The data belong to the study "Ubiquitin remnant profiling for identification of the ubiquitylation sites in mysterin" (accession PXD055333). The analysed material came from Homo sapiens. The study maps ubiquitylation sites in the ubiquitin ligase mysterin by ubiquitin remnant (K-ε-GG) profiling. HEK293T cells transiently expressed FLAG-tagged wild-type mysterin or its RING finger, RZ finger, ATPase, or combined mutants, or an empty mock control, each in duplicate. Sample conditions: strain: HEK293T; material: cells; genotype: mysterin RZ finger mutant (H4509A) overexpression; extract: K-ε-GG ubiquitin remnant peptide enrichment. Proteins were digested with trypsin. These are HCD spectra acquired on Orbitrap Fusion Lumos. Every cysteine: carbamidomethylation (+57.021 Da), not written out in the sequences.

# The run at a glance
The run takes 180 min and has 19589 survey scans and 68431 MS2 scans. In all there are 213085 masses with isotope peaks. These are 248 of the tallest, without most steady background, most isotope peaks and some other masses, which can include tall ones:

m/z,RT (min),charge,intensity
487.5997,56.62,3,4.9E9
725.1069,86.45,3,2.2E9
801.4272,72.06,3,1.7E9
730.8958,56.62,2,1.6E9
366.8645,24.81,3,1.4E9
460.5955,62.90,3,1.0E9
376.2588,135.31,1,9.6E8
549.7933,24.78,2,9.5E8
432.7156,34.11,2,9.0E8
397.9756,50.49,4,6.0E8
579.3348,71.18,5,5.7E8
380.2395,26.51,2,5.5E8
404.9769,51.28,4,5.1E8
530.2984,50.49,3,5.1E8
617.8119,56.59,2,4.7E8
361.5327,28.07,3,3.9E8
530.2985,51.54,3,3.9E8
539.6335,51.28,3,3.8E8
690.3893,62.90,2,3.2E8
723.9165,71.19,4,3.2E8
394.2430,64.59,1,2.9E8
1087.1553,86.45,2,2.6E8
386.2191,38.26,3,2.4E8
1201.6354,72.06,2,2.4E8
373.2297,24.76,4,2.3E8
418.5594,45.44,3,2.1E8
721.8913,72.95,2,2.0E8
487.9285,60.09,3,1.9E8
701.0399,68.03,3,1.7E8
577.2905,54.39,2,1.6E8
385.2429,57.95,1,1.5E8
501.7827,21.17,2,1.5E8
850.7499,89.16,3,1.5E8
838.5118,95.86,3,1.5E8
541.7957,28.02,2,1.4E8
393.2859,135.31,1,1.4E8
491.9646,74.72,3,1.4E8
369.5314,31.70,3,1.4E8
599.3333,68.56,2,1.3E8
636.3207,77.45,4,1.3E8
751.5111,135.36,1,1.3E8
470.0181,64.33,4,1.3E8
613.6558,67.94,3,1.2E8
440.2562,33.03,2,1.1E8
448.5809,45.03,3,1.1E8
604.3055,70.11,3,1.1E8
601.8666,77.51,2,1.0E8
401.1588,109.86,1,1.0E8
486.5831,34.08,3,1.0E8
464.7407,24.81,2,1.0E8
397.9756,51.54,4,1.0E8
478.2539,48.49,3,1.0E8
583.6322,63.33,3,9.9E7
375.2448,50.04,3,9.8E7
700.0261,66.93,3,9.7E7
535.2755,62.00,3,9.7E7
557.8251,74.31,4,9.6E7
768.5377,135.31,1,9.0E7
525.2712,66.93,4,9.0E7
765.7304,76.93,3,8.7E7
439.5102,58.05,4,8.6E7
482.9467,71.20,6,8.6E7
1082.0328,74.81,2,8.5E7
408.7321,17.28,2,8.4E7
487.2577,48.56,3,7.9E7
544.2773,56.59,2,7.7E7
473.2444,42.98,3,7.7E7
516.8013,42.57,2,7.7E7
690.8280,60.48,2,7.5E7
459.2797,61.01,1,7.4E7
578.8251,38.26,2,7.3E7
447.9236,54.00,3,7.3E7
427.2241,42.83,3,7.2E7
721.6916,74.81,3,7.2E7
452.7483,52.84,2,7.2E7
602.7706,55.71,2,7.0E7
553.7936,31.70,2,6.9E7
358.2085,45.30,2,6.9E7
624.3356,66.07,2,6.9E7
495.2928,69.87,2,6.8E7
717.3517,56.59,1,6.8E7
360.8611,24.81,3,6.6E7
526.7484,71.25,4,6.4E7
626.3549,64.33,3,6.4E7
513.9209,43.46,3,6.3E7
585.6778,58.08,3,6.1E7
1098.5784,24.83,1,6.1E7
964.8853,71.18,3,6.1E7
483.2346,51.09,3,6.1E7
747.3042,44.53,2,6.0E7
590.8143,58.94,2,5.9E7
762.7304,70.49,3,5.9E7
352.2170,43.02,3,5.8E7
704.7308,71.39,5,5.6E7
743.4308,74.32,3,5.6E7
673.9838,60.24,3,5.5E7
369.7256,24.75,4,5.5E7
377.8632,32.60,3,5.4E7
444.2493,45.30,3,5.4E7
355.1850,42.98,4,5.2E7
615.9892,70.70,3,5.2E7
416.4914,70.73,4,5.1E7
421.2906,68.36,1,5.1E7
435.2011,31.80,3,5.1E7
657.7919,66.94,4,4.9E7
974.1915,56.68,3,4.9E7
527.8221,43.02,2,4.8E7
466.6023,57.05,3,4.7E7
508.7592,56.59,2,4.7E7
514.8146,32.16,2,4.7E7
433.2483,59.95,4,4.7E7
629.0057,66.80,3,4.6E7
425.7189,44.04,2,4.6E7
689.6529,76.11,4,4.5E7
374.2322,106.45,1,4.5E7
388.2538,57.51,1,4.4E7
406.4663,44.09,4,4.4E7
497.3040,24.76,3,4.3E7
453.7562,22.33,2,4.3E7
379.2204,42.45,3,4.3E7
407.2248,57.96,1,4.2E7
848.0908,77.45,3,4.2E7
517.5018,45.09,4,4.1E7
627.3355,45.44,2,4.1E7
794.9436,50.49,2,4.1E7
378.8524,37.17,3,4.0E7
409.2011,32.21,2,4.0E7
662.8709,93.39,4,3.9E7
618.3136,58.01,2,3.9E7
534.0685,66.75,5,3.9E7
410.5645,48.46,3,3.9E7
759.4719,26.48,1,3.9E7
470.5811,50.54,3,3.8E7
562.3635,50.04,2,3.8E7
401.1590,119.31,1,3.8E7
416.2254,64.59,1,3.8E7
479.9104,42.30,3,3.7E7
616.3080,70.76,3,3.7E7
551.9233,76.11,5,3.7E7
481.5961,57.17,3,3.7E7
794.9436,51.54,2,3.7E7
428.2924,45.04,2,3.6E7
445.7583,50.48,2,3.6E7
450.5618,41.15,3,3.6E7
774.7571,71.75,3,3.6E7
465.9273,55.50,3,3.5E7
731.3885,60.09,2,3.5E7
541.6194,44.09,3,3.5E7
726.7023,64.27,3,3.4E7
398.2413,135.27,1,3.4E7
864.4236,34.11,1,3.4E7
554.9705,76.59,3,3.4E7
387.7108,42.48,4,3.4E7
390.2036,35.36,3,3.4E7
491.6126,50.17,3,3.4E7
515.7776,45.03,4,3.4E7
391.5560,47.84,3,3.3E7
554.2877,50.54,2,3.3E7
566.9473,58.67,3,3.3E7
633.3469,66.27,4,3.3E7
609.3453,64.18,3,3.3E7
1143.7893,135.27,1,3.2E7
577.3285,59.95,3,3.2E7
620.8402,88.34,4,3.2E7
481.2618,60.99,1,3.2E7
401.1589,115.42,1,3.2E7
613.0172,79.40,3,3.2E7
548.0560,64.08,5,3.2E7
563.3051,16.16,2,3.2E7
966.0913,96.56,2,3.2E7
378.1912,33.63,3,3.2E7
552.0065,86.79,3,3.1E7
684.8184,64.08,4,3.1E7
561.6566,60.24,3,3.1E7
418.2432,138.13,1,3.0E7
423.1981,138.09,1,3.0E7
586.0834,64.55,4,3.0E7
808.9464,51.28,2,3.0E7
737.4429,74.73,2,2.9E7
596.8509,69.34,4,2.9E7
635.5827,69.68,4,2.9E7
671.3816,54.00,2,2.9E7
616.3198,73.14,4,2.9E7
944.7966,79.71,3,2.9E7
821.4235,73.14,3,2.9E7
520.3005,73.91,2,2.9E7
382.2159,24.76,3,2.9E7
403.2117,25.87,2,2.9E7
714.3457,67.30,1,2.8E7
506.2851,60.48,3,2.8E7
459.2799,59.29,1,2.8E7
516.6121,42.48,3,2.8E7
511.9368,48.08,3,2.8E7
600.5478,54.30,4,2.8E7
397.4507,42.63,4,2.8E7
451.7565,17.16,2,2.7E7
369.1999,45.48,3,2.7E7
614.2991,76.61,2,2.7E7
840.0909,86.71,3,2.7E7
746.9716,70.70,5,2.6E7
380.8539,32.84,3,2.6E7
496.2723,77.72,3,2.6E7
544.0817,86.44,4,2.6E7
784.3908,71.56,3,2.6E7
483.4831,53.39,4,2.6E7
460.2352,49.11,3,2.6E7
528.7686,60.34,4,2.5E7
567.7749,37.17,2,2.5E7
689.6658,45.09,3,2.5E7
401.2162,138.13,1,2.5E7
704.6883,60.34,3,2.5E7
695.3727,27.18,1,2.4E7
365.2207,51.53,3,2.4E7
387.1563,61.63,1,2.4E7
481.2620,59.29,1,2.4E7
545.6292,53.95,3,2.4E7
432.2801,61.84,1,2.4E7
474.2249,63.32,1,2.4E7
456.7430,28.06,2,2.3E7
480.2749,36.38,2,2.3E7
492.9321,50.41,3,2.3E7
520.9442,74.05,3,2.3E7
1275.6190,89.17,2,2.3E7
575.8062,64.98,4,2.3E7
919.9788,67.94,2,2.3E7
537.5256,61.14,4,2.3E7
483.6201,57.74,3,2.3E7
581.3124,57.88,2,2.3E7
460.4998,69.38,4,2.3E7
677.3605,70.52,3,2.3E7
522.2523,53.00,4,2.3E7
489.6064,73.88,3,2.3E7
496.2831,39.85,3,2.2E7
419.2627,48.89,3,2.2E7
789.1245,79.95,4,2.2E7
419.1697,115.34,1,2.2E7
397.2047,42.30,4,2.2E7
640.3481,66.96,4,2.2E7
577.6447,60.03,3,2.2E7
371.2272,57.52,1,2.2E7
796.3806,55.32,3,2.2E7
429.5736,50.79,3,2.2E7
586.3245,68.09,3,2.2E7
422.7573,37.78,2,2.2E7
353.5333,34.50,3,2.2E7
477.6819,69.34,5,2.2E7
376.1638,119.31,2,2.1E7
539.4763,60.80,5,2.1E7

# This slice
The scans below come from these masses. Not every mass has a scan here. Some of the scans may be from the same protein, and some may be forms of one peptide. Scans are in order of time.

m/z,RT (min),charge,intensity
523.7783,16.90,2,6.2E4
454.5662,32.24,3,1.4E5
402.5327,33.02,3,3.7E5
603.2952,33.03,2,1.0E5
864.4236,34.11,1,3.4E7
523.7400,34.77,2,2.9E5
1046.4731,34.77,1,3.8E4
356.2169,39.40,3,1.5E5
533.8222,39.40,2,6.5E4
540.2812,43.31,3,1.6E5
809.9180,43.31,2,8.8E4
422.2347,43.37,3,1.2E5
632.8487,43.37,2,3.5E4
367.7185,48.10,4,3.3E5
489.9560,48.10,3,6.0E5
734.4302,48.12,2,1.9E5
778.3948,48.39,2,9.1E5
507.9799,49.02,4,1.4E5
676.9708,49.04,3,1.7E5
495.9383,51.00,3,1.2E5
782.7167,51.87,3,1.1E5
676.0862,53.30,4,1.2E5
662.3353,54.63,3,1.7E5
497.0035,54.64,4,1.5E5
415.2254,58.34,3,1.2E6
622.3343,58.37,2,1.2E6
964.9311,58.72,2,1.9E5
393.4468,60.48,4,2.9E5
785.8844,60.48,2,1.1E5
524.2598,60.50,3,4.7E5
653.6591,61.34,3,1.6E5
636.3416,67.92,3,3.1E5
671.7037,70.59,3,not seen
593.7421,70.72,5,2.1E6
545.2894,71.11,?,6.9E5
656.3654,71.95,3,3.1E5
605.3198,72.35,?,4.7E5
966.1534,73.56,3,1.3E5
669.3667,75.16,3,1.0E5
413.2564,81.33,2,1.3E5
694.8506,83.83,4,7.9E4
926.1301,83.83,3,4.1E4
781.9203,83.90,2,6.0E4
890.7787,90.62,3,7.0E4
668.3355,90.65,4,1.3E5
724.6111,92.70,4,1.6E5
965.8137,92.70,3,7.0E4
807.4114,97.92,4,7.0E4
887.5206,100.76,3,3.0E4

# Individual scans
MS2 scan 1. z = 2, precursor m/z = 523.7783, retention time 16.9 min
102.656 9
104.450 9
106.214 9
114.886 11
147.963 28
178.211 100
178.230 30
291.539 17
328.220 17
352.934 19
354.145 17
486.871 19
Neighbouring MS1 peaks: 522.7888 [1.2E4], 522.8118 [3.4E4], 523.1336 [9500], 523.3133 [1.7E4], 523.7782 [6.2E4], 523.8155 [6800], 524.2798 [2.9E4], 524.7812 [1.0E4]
Fragment matches: no ion series assigned
Rank 1: unidentified

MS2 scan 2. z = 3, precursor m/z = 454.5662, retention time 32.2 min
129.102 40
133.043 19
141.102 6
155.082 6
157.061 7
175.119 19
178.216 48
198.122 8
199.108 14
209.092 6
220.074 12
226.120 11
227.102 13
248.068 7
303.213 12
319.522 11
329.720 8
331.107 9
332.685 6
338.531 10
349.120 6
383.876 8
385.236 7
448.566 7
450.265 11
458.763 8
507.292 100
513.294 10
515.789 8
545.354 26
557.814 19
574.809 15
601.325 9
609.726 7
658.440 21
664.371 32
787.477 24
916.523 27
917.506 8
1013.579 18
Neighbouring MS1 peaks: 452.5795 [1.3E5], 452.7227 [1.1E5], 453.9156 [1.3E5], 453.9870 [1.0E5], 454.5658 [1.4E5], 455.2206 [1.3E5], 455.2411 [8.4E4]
Fragment matches: 133.043: a(1), 175.119: y(1), 199.108: int. TP, 209.092: int. PE-H2O, 220.074: a(2), 227.102: int. PE, 248.068: b(2), 303.213: y(2), 329.720: y(4)++, 331.107: b(3)-H2O, 338.531: y(7)+++, 349.120: b(3), 385.236: y(5)-H2O++, 448.566: parent-H2O+++, 458.763: y(6)++, 507.292: y(7)++, 545.354: y(3), 557.814: y(8)++, 601.325: y(9)++, 658.440: y(4), 787.477: y(5), 916.523: y(6), 1013.579: y(7)
Rank 1: CSTPEEIK(gg)KR
How sure: 0.98
Close rivals: none found
Source protein: Destrin (DSTN, P60981)

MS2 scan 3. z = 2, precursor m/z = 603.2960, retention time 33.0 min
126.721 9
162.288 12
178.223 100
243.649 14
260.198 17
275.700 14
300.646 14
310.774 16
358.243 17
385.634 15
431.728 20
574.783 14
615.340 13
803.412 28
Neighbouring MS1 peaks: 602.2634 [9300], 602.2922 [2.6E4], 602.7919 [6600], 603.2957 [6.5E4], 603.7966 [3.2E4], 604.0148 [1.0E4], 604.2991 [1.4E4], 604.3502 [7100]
Fragment matches: 260.198: y(2), 615.340: y(5), 803.412: y(7)
Rank 1: K(gg)CSTPEEIK
How sure: 0.90
Close rivals: none found
Source protein: Destrin (DSTN, P60981)

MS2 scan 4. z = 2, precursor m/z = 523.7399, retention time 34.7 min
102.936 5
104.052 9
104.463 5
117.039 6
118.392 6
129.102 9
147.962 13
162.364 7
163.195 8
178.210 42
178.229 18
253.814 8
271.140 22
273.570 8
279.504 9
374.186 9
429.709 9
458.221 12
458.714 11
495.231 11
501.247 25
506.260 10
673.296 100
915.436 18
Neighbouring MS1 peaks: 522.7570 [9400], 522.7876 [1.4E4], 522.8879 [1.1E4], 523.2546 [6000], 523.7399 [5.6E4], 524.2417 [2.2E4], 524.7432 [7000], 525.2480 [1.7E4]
Fragment matches: 104.052: M immonium, 374.186: b(2), 458.221: y(6)++, 501.247: y(3), 673.296: y(5), 915.436: y(6)
Rank 1: MK(gg)GDYYR
How sure: 0.95
Close rivals: none found
Source protein: 14-3-3 protein zeta/delta (YWHAZ, P63104) (or a close relative)

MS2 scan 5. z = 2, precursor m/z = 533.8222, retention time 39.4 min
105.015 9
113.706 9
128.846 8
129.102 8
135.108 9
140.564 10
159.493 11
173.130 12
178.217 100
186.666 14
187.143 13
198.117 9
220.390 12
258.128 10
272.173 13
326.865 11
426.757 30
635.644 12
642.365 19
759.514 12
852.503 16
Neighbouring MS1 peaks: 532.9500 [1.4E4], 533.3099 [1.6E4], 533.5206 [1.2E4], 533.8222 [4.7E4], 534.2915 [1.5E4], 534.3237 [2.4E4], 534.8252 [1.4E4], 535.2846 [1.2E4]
Fragment matches: 187.143: a(2), 272.173: y(2), 426.757: y(6)++, 642.365: y(4), 852.503: y(6)
Rank 1: ITPIQK(gg)PR
How sure: 0.90
Close rivals: none found
Source protein: SWI/SNF-related matrix-associated actin-dependent regulator of chromatin subfamily A member 4 (SMARCA4, P51532)

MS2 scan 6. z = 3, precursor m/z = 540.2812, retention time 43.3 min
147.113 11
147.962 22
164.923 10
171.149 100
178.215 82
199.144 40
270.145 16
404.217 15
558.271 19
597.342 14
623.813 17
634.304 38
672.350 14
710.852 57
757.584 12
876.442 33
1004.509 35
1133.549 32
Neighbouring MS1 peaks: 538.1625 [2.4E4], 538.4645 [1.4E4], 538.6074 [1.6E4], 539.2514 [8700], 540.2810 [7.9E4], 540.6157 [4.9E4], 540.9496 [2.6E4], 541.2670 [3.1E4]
Fragment matches: 147.113: y(1), 171.149: a(2), 199.144: b(2), 404.217: y(4), 558.271: y(9)-H2O++, 623.813: y(10)++, 634.304: y(6), 672.350: b(12)++, 710.852: y(12)++, 876.442: y(7), 1004.509: y(8), 1133.549: y(9)
Rank 1: VVSSIEQK(gg)TEGAEK
How sure: 0.99
Close rivals: none found
Source protein: 14-3-3 protein zeta/delta (YWHAZ, P63104)

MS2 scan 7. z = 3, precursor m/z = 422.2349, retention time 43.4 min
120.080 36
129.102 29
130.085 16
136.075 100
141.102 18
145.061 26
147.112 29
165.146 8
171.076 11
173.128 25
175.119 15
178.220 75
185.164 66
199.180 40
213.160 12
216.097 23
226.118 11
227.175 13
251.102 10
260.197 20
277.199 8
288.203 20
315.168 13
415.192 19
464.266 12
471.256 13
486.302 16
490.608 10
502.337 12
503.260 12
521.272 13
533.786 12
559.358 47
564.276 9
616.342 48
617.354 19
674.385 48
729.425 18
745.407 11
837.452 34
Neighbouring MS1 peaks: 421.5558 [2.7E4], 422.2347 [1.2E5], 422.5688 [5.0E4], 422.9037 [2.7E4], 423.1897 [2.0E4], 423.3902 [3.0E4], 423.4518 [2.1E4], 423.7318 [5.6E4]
Fragment matches: 129.102: y(1)-H2O, 130.085: y(1)-NH3, 136.075: Y immonium, 145.061: int. SG, 147.112: y(1), 185.164: a(2), 213.160: b(2), 216.097: int. SGA, 260.197: y(2), 315.168: int. VSGA, 415.192: int. DGK(gg), 502.337: y(3), 503.260: b(9)++, 559.358: y(4), 674.385: y(5), 837.452: y(6)
Rank 1: IVSGAYDGK(gg)IK
How sure: 0.99
Close rivals: none found
Source protein: F-box/WD repeat-containing protein 1A (BTRC, Q9Y297) (or a close relative)

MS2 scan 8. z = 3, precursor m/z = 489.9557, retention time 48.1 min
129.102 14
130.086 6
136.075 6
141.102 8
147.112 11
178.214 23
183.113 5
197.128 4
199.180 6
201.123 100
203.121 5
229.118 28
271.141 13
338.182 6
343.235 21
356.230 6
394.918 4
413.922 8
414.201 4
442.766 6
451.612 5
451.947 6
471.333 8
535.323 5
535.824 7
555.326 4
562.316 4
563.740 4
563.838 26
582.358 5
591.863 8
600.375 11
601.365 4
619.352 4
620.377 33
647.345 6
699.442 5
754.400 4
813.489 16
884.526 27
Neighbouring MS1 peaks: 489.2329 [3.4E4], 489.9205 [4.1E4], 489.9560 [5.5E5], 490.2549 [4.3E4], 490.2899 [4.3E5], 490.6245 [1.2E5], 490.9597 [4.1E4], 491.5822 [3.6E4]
Fragment matches: 129.102: y(1)-H2O, 130.086: y(1)-NH3, 147.112: y(1), 197.128: int. PV, 201.123: a(2), 229.118: b(2), 343.235: y(3), 356.230: int. LK(gg), 413.922: y(10)+++, 414.201: int. ANVE, 442.766: y(8)++, 471.333: y(4), 555.326: y(9)-NH3++, 563.838: y(9)++, 582.358: y(5)-H2O, 600.375: y(5), 620.377: y(10)++, 699.442: y(6), 813.489: y(7), 884.526: y(8)
Rank 1: DLLK(gg)ANVEKPVK
How sure: 0.99
Close rivals: none found
Source protein: Golgi reassembly-stacking protein 2 (GORASP2, Q9H8Y8)

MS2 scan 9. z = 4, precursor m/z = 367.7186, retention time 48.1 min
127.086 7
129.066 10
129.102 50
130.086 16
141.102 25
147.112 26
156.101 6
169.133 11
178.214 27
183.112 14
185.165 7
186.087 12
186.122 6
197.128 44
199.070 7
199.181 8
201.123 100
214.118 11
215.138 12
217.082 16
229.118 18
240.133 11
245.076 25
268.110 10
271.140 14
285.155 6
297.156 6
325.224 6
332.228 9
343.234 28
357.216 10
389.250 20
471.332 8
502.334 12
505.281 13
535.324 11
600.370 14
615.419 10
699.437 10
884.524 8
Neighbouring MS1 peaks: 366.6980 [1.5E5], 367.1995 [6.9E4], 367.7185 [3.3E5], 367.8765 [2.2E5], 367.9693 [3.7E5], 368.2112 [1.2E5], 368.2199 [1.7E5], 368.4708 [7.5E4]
Same neutral mass as scan 8, at another charge and at about the same time. Recurring here: scan 8's b(2), y(1), y(3), y(4), y(5), y(6) and y(8).
Fragment matches: 129.102: y(1)-H2O, 130.086: y(1)-NH3, 147.112: y(1), 201.123: a(2), 229.118: b(2), 285.155: int. ANV, 325.224: y(3)-H2O, 343.234: y(3), 357.216: int. VEK, 471.332: y(4), 600.370: y(5), 699.437: y(6), 884.524: y(8)
Rank 1: DLLK(gg)ANVEKPVK
How sure: 0.99
Close rivals: none found
Source protein: Golgi reassembly-stacking protein 2 (GORASP2, Q9H8Y8)

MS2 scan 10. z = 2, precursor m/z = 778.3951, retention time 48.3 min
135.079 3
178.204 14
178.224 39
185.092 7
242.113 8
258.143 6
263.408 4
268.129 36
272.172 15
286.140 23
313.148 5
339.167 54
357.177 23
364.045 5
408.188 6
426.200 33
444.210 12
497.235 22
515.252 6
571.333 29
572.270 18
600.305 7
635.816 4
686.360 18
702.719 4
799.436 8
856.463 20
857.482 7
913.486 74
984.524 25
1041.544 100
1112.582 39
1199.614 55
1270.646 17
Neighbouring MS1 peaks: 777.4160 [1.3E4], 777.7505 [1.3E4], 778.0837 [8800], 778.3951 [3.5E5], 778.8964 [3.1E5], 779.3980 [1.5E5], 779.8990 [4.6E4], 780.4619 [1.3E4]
Fragment matches: 185.092: b(2), 258.143: a(3), 268.129: b(3)-H2O, 272.172: y(2), 286.140: b(3), 339.167: b(4)-H2O, 357.177: b(4), 426.200: b(5)-H2O, 444.210: b(5), 497.235: b(6)-H2O, 515.252: b(6), 571.333: y(4), 572.270: b(7), 600.305: y(12)++, 686.360: y(5), 799.436: y(6), 856.463: y(7), 913.486: y(8), 984.524: y(9), 1041.544: y(10), 1112.582: y(11), 1199.614: y(12), 1270.646: y(13)
Rank 1: (ac)-AATASAGAGGIDGK(gg)PR
How sure: 0.99
Close rivals: none found
Source protein: Mitochondrial 2-oxoglutarate/malate carrier protein (SLC25A11, Q02978)

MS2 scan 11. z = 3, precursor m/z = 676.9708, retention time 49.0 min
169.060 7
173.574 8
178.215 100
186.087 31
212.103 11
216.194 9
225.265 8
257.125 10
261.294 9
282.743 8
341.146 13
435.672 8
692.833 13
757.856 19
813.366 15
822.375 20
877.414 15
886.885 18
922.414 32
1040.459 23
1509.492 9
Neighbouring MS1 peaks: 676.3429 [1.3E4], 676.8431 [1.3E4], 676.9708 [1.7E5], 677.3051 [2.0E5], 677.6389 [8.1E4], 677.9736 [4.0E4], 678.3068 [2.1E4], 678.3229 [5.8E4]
Fragment matches: 169.060: b(2)-NH3, 186.087: b(2), 257.125: b(3), 757.856: y(11)++, 813.366: y(12)-H2O++, 822.375: y(12)++, 877.414: y(7), 886.885: y(13)++, 922.414: y(14)++, 1040.459: y(8)
Rank 1: ANAEEMTK(gg)YHSDDYIK
How sure: 0.90
Close rivals: none found
Source protein: Histone deacetylase 1 (HDAC1, Q13547)

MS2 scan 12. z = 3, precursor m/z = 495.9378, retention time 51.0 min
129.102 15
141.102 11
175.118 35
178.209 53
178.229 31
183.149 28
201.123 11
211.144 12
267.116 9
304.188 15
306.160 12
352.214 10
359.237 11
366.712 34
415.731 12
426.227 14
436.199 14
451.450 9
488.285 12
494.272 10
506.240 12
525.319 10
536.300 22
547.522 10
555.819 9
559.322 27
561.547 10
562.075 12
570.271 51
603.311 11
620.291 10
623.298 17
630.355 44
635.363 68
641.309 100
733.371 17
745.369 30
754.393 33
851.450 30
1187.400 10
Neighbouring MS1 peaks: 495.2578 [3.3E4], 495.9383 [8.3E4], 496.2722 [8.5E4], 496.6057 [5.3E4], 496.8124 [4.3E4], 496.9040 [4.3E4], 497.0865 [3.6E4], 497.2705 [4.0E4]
Fragment matches: 175.118: y(1), 183.149: int. PL-CO, 211.144: int. PL, 306.160: y(2), 352.214: a(2), 366.712: b(6)++, 426.227: y(7)++, 536.300: b(4), 570.271: y(4), 623.298: y(5)-H2O, 635.363: b(5), 641.309: y(5), 754.393: y(6), 851.450: y(7)
Rank 1: K(gg)HGVVPLATYMR
How sure: 0.99
Close rivals: none found
Source protein: Large ribosomal subunit protein eL21 (RPL21, P46778)

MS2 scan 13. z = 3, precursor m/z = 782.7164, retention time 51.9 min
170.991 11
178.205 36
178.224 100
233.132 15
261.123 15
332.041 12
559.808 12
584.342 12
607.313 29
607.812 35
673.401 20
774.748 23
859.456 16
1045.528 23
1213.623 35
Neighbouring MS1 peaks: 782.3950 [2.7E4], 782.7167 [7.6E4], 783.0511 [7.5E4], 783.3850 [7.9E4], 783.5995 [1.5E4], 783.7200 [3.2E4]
Fragment matches: 233.132: a(2), 261.123: b(2), 607.313: y(12)++, 607.812: y(12)++ isotope, 673.401: y(6), 859.456: y(8), 1045.528: y(10), 1213.623: y(12)
Rank 1: M(ox)LAAK(gg)SADGSAPAGEGEGVTLQR
How sure: 0.60
Close rivals: none found
Source protein: Large neutral amino acids transporter small subunit 1 (SLC7A5, Q01650), if the peptide is right

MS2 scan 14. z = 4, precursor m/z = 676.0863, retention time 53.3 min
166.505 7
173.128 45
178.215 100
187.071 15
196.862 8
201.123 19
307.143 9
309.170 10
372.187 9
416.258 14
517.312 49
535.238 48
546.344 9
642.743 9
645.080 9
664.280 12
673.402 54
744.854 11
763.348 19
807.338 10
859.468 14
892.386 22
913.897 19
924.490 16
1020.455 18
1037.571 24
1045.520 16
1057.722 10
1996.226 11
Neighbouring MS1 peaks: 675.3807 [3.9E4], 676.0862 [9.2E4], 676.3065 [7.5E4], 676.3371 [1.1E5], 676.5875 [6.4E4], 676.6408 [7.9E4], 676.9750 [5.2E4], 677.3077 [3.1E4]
Fragment matches: 372.187: b(2), 416.258: y(3), 517.312: y(4), 673.402: y(6), 744.854: b(13)++, 859.468: y(8), 1045.520: y(10)
Rank 1: EK(gg)MLAAK(gg)SADGSAPAGEGEGVTLQR
How sure: 0.35
Close rivals: none found
Source protein: Large neutral amino acids transporter small subunit 1 (SLC7A5, Q01650), if the peptide is right

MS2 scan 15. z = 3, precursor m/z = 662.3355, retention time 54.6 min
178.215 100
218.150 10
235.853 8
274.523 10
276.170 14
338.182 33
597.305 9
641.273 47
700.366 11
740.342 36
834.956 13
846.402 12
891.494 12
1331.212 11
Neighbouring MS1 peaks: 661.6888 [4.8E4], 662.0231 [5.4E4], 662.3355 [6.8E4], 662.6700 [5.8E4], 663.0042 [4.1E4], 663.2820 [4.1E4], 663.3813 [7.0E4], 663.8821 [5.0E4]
Fragment matches: 276.170: b(2), 338.182: y(2), 641.273: y(5), 740.342: y(6), 846.402: y(14)-H2O++
Rank 1: FKQEGVLNSK(gg)VGMDYR
How sure: 0.85
Close rivals: none found
Source protein: Thimet oligopeptidase (THOP1, P52888)

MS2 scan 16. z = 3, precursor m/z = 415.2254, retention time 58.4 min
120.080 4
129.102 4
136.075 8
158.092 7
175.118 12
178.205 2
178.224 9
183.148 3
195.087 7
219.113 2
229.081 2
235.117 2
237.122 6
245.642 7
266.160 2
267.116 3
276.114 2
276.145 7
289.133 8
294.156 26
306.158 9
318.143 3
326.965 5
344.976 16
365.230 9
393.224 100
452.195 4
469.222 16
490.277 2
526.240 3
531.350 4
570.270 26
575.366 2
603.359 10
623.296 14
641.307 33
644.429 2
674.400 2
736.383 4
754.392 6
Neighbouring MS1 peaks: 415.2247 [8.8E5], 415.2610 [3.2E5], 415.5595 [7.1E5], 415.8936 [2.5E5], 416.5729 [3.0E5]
Against scan 12, this peptide measures about 242.14 Da lighter. Shared peaks include that scan's y(1), y(2), y(4), y(5) and y(6). Shifted by that mass, divided by the ion's charge: scan 12's b(4) to 294.156 (b(3) here), b(5) to 393.224 (b(4) here), b(6)++ to 245.642 (b(5)++ here).
Fragment matches: 136.075: Y immonium, 158.092: y(1)-NH3, 175.118: y(1), 195.087: b(2), 235.117: y(3)++, 245.642: b(5)++, 266.160: a(3), 276.145: b(3)-H2O, 289.133: y(2)-NH3, 294.156: b(3), 306.158: y(2), 365.230: a(4), 393.224: b(4), 452.195: y(3)-NH3, 469.222: y(3), 490.277: b(5), 570.270: y(4), 575.366: a(6), 603.359: b(6), 623.296: y(5)-H2O, 641.307: y(5), 674.400: b(7), 736.383: y(6)-H2O, 754.392: y(6)
Rank 1: HGVVPLATYMR
How sure: 0.99
Close rivals: none found
Source protein: Large ribosomal subunit protein eL21 (RPL21, P46778)

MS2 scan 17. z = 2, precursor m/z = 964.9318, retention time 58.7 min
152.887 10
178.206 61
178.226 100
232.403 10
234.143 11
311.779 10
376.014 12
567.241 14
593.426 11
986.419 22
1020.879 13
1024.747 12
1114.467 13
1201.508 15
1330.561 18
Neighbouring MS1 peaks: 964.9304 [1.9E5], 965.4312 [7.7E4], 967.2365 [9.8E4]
Fragment matches: 234.143: y(2), 567.241: y(5), 986.419: y(8), 1114.467: y(9), 1201.508: y(10), 1330.561: y(11)
Rank 1: INEELESQYQQSMDSK
How sure: 0.90
Close rivals: none found
Source protein: Small acidic protein (SMAP, O00193)

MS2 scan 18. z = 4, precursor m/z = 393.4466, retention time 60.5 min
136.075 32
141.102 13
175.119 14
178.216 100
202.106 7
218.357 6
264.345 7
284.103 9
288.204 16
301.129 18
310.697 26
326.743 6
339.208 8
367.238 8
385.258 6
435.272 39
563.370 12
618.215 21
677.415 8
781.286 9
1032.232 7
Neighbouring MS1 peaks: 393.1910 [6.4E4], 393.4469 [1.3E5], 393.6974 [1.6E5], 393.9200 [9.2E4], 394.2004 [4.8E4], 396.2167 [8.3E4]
Fragment matches: 136.075: Y immonium, 175.119: y(1), 288.204: y(2), 301.129: b(2), 339.208: y(4)++, 435.272: y(3), 618.215: b(5), 677.415: y(4), 781.286: b(6)
Rank 1: YHSDDYIK(gg)FLR
How sure: 0.99
Close rivals: none found
Source protein: Histone deacetylase 1 (HDAC1, Q13547)

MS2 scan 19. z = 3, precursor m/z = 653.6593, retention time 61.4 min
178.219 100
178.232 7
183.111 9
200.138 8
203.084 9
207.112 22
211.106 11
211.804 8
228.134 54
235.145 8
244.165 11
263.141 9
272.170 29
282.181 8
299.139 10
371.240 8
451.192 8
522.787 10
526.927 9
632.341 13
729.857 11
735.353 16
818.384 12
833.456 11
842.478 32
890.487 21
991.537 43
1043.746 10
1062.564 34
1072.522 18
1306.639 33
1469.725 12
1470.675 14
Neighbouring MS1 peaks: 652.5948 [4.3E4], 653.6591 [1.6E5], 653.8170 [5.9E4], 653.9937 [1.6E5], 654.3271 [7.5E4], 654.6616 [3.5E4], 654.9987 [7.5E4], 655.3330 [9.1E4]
Fragment matches: no ion series assigned
Rank 1: no reliable match

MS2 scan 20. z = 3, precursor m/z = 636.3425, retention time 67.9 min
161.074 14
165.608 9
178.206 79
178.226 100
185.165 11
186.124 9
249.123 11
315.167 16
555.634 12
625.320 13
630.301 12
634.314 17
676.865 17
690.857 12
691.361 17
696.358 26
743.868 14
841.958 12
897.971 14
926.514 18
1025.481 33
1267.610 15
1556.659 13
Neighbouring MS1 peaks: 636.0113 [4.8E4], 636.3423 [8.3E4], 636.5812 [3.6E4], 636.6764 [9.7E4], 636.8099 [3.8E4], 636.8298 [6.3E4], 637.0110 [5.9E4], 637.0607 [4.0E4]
Fragment matches: 315.167: b(3), 625.320: y(5), 634.314: y(10)++, 676.865: b(12)-NH3++, 690.857: y(11)++, 691.361: y(11)++ isotope, 696.358: y(6), 1025.481: y(9), 1267.610: y(10)
Rank 1: ISNIVIK(gg)DDVASEVYK
How sure: 0.90
Close rivals: none found
Source protein: GPI-anchor transamidase component PIGS (PIGS, Q96S52)

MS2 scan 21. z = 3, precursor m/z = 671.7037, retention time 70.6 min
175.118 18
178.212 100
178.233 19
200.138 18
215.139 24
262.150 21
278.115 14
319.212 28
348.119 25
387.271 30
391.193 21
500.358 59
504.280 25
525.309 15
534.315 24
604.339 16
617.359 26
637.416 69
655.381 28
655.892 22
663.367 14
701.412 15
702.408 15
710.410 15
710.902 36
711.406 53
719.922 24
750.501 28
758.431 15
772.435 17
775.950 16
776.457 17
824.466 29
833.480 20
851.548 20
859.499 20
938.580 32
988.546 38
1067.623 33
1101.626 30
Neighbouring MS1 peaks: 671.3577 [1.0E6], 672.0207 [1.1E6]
Fragment matches: 175.118: y(1), 262.150: y(2), 391.193: y(3), 504.280: y(4), 617.359: y(5), 663.367: y(10)-H2O++, 859.499: y(6), 988.546: y(7), 1101.626: y(8)
Rank 1: TGSAVPRELLEK(gg)LIESR via the M+1 peak
How sure: 0.90
Close rivals: none found
Source protein: Thimet oligopeptidase (THOP1, P52888)

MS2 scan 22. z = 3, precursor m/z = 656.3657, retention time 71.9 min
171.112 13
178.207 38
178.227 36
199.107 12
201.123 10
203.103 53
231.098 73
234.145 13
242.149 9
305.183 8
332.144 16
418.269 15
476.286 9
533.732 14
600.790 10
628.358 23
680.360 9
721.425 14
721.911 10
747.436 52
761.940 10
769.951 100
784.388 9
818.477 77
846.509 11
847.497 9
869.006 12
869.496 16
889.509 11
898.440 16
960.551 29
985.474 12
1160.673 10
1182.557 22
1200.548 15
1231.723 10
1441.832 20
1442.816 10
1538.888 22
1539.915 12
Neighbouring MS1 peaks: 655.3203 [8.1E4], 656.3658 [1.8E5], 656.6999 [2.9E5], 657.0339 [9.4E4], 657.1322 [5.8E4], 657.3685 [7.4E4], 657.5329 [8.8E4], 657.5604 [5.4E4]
Fragment matches: 171.112: int. TP-CO, 199.107: int. TP, 201.123: y(4)-NH3++, 203.103: a(2), 231.098: b(2), 234.145: y(2), 305.183: y(3), 332.144: b(3), 418.269: y(4), 476.286: int. PPPLA, 721.425: y(13)++, 747.436: y(6), 769.951: y(14)++, 818.477: y(15)++, 846.509: y(7), 869.006: y(16)++, 960.551: y(8), 1160.673: y(10), 1231.723: y(11), 1441.832: y(13), 1538.888: y(14)
Rank 1: TETPPPLASLNVSK(gg)LASK
How sure: 0.99
Close rivals: none found
Source protein: Protein LSM12 (LSM12, Q3MHD2)

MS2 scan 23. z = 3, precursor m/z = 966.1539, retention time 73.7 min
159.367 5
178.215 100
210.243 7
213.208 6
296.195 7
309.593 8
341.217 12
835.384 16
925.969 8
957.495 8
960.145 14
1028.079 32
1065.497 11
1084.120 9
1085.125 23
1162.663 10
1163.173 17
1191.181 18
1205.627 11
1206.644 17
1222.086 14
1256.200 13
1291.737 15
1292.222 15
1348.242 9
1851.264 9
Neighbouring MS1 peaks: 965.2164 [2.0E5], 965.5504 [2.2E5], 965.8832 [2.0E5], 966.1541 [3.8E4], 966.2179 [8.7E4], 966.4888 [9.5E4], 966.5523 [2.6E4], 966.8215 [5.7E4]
Fragment matches: 341.217: b(3), 835.384: y(7), 960.145: parent-H2O+++, 1065.497: y(19)++, 1162.663: b(10)-H2O, 1222.086: y(21)++
Rank 1: QIVLAK(gg)VDQALHTQTDADPAEEYAR
How sure: 0.60
Close rivals: none found
Source protein: Thimet oligopeptidase (THOP1, P52888), if the peptide is right

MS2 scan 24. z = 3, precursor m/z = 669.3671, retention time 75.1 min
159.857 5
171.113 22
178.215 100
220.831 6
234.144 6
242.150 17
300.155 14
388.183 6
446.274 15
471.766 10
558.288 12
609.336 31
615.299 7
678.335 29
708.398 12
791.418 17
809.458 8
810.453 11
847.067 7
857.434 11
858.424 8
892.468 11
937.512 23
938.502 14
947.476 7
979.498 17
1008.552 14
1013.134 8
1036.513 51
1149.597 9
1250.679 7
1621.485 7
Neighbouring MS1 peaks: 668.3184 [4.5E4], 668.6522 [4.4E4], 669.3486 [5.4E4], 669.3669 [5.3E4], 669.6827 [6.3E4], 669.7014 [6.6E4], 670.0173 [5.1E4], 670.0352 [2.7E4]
Fragment matches: 171.113: b(2), 242.150: b(3), 446.274: y(4), 609.336: y(5), 708.398: y(6), 809.458: y(7), 937.512: y(9), 1008.552: y(10), 1250.679: y(11)
Rank 1: GIALQLCK(gg)AGATVYITGR
How sure: 0.99
Close rivals: none found
Source protein: Dehydrogenase/reductase SDR family member 1 (DHRS1, Q96LJ7)

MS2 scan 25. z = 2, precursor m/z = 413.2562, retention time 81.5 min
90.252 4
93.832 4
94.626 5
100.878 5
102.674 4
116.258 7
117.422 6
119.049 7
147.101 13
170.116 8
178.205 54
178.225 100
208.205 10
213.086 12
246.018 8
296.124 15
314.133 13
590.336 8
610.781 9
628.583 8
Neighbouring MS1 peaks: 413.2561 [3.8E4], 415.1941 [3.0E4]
Fragment matches: no ion series assigned
Rank 1: no reliable match

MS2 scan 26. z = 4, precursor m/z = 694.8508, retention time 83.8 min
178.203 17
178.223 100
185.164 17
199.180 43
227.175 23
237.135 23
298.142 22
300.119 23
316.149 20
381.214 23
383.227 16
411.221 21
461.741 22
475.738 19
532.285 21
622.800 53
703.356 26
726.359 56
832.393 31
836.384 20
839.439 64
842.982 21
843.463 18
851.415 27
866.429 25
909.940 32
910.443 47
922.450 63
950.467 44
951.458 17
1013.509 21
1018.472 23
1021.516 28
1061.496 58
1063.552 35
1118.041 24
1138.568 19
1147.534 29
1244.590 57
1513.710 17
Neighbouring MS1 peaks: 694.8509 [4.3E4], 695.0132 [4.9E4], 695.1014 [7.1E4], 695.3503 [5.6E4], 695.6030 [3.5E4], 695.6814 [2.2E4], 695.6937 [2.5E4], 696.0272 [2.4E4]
Fragment matches: 298.142: b(3)-H2O, 316.149: b(3), 381.214: y(3), 411.221: b(4)-H2O, 866.429: y(6), 909.940: y(15)++, 910.443: y(15)++ isotope, 1013.509: y(7), 1061.496: y(18)++, 1118.041: y(19)++, 1513.710: y(12)
Rank 1: ESVLIISTDPAHNISDAFDQK(gg)FSK
How sure: 0.85
Close rivals: none found
Source protein: ATPase GET3 (GET3, O43681)

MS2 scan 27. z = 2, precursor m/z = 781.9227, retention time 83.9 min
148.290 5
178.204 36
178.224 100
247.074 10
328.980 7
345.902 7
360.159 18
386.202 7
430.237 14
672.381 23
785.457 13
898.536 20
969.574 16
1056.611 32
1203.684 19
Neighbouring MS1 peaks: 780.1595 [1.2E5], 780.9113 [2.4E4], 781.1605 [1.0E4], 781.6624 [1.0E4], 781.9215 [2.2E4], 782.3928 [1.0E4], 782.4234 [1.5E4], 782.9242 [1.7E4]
Fragment matches: 247.074: b(2), 360.159: b(3), 430.237: y(4), 672.381: y(5), 785.457: y(6), 898.536: y(7), 969.574: y(8), 1056.611: y(9), 1203.684: y(10)
Rank 1: MDLFSALIK(gg)GPTR
How sure: 0.99
Close rivals: none found
Source protein: (E3-independent) E2 ubiquitin-conjugating enzyme (UBE2O, Q9C0C9)

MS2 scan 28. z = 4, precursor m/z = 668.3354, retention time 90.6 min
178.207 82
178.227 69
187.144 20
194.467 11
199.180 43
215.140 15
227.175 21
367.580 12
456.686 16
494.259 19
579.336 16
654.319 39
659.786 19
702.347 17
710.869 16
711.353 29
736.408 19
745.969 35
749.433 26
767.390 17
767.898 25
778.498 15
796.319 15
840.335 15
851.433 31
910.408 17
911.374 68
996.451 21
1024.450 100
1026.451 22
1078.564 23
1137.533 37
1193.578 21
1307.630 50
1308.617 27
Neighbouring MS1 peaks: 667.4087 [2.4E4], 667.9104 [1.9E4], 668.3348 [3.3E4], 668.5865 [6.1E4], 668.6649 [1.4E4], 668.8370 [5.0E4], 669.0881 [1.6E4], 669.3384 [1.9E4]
Fragment matches: 199.180: int. LI-CO, 227.175: int. LI, 494.259: y(4), 654.319: y(10)++, 702.347: y(11)-NH3++, 710.869: y(11)++, 736.408: y(5), 767.390: y(12)++, 767.898: y(12)++ isotope, 851.433: y(6), 911.374: b(7), 1024.450: b(8), 1078.564: y(8), 1137.533: b(9), 1193.578: y(9), 1307.630: y(10)
Rank 1: AYNHYFDLIIINDNLDK(gg)AFEK
How sure: 0.98
Close rivals: none found
Source protein: Protein PALS2 (PALS2, Q9NZW5)

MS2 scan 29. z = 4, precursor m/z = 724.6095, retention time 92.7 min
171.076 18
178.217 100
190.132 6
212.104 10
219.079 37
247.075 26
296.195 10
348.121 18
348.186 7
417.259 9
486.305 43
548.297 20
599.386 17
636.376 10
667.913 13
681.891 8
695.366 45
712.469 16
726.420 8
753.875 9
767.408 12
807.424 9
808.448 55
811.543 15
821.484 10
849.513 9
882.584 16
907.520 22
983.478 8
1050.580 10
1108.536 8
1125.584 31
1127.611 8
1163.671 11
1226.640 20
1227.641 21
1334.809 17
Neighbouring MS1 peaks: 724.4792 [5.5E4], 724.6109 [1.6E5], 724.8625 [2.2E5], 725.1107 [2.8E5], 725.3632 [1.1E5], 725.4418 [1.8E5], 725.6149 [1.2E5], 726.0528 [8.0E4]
Fragment matches: 219.079: a(2), 247.075: b(2), 348.121: b(3), 348.186: y(4)++, 417.259: y(2), 548.297: y(3), 636.376: int. PLKPAE, 695.366: y(4), 808.448: y(5), 907.520: y(6), 983.478: b(9), 1125.584: y(8), 1226.640: y(9), 1227.641: y(9) isotope
Rank 1: DMTPLKPAEMQEANLTSMVLFMK(gg)R
How sure: 0.90
Close rivals: none found
Source protein: Putative pre-mRNA-splicing factor ATP-dependent RNA helicase DHX32 (DHX32, Q7L7V1)

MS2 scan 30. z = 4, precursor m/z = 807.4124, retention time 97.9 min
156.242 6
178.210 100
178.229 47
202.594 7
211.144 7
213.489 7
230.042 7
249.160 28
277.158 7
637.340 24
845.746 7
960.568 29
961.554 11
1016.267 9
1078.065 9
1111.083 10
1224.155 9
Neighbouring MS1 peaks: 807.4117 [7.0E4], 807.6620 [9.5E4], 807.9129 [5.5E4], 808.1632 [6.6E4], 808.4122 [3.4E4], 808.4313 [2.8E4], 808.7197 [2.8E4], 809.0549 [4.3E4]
Fragment matches: 249.160: a(2), 277.158: b(2), 637.340: y(5), 960.568: y(8), 1224.155: y(19)++
Rank 1: YLDQMEDLYEDFHIVK(gg)LPLLPHEVR
How sure: 0.60
Close rivals: none found
Source protein: ATPase GET3 (GET3, O43681), if the peptide is right

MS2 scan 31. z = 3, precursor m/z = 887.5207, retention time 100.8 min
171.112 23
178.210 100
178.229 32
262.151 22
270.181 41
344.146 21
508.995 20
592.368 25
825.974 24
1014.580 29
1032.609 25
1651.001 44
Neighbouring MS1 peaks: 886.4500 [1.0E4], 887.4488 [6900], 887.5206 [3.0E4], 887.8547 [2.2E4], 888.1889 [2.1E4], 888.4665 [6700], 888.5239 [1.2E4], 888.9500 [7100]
Fragment matches: 171.112: b(2), 262.151: y(2), 270.181: b(3), 1014.580: y(8), 1651.001: y(14)
Rank 1: VAVLGASGGIGQPLSLLLK(gg)NSPLVSR
How sure: 0.60
Close rivals: none found
Source protein: Malate dehydrogenase, mitochondrial (MDH2, P40926), if the peptide is right

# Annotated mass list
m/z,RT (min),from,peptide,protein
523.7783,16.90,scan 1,unknown,-
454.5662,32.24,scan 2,CSTPEEIK(gg)KR,DSTN
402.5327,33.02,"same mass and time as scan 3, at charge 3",K(gg)CSTPEEIK,DSTN
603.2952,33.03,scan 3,K(gg)CSTPEEIK,DSTN
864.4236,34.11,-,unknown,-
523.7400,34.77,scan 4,MK(gg)GDYYR,YWHAZ (or a close relative)
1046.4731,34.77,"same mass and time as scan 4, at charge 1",MK(gg)GDYYR,YWHAZ (or a close relative)
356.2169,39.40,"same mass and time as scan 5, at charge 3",ITPIQK(gg)PR,SMARCA4
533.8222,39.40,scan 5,ITPIQK(gg)PR,SMARCA4
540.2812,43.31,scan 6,VVSSIEQK(gg)TEGAEK,YWHAZ
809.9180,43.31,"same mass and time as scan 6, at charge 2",VVSSIEQK(gg)TEGAEK,YWHAZ
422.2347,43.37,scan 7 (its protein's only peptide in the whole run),IVSGAYDGK(gg)IK,BTRC (or a close relative) (rests on one peptide)
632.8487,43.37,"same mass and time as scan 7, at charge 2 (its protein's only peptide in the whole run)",IVSGAYDGK(gg)IK,BTRC (or a close relative) (rests on one peptide)
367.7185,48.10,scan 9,DLLK(gg)ANVEKPVK,GORASP2
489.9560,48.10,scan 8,DLLK(gg)ANVEKPVK,GORASP2
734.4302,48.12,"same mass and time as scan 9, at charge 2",DLLK(gg)ANVEKPVK,GORASP2
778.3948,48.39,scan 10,(ac)-AATASAGAGGIDGK(gg)PR,SLC25A11
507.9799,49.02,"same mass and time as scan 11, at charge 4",ANAEEMTK(gg)YHSDDYIK,HDAC1
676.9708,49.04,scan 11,ANAEEMTK(gg)YHSDDYIK,HDAC1
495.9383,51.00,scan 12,K(gg)HGVVPLATYMR,RPL21
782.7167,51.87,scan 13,M(ox)LAAK(gg)SADGSAPAGEGEGVTLQR (uncertain),"SLC7A5, if the peptide is right"
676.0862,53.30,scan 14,EK(gg)MLAAK(gg)SADGSAPAGEGEGVTLQR (only a guess),"SLC7A5, if the peptide is right"
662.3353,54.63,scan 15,FKQEGVLNSK(gg)VGMDYR,THOP1
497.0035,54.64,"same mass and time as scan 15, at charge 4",FKQEGVLNSK(gg)VGMDYR,THOP1
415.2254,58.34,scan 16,HGVVPLATYMR,RPL21
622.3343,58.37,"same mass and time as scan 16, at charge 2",HGVVPLATYMR,RPL21
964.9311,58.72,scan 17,INEELESQYQQSMDSK,SMAP
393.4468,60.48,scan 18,YHSDDYIK(gg)FLR,HDAC1
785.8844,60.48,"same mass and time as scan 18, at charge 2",YHSDDYIK(gg)FLR,HDAC1
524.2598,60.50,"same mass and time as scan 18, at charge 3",YHSDDYIK(gg)FLR,HDAC1
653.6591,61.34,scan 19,unknown,-
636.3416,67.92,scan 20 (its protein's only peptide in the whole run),ISNIVIK(gg)DDVASEVYK,PIGS (rests on one peptide)
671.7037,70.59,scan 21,TGSAVPRELLEK(gg)LIESR via the M+1 peak,THOP1
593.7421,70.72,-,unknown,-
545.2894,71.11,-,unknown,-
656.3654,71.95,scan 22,TETPPPLASLNVSK(gg)LASK,LSM12
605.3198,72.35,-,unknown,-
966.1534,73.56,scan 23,QIVLAK(gg)VDQALHTQTDADPAEEYAR (uncertain),"THOP1, if the peptide is right"
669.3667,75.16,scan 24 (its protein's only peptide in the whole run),GIALQLCK(gg)AGATVYITGR,DHRS1 (rests on one peptide)
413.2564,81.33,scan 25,unknown,-
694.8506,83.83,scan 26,ESVLIISTDPAHNISDAFDQK(gg)FSK,GET3
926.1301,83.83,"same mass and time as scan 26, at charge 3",ESVLIISTDPAHNISDAFDQK(gg)FSK,GET3
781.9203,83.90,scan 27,MDLFSALIK(gg)GPTR,UBE2O
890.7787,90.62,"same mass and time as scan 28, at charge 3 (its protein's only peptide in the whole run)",AYNHYFDLIIINDNLDK(gg)AFEK,PALS2 (rests on one peptide)
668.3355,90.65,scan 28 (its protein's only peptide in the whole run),AYNHYFDLIIINDNLDK(gg)AFEK,PALS2 (rests on one peptide)
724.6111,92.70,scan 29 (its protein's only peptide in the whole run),DMTPLKPAEMQEANLTSMVLFMK(gg)R,DHX32 (rests on one peptide)
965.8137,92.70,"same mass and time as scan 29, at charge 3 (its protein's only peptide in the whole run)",DMTPLKPAEMQEANLTSMVLFMK(gg)R,DHX32 (rests on one peptide)
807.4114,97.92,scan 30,YLDQMEDLYEDFHIVK(gg)LPLLPHEVR (uncertain),"GET3, if the peptide is right"
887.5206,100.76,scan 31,VAVLGASGGIGQPLSLLLK(gg)NSPLVSR (uncertain),"MDH2, if the peptide is right"

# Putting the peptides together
- Scans 2 and 3: 2 peptides of Destrin (DSTN, P60981). These scans cover residues 22-32 of its 165 residues.
- Scans 4 and 6: 2 peptides of 14-3-3 protein zeta/delta (YWHAZ, P63104). These scans cover residues 61-74 and 121-127 of its 245 residues. 1 of the peptides could also come from a close relative.
- Scans 11 and 18: 2 peptides of Histone deacetylase 1 (HDAC1, Q13547). These scans cover residues 59-77 of its 482 residues.
- Scans 12 and 16: 2 peptides of Large ribosomal subunit protein eL21 (RPL21, P46778). These scans cover residues 21-32 of its 160 residues.
- Scans 15 and 21: 2 peptides of Thimet oligopeptidase (THOP1, P52888). These scans cover residues 527-543 and 627-642 of its 689 residues. Scan 23 may belong here too.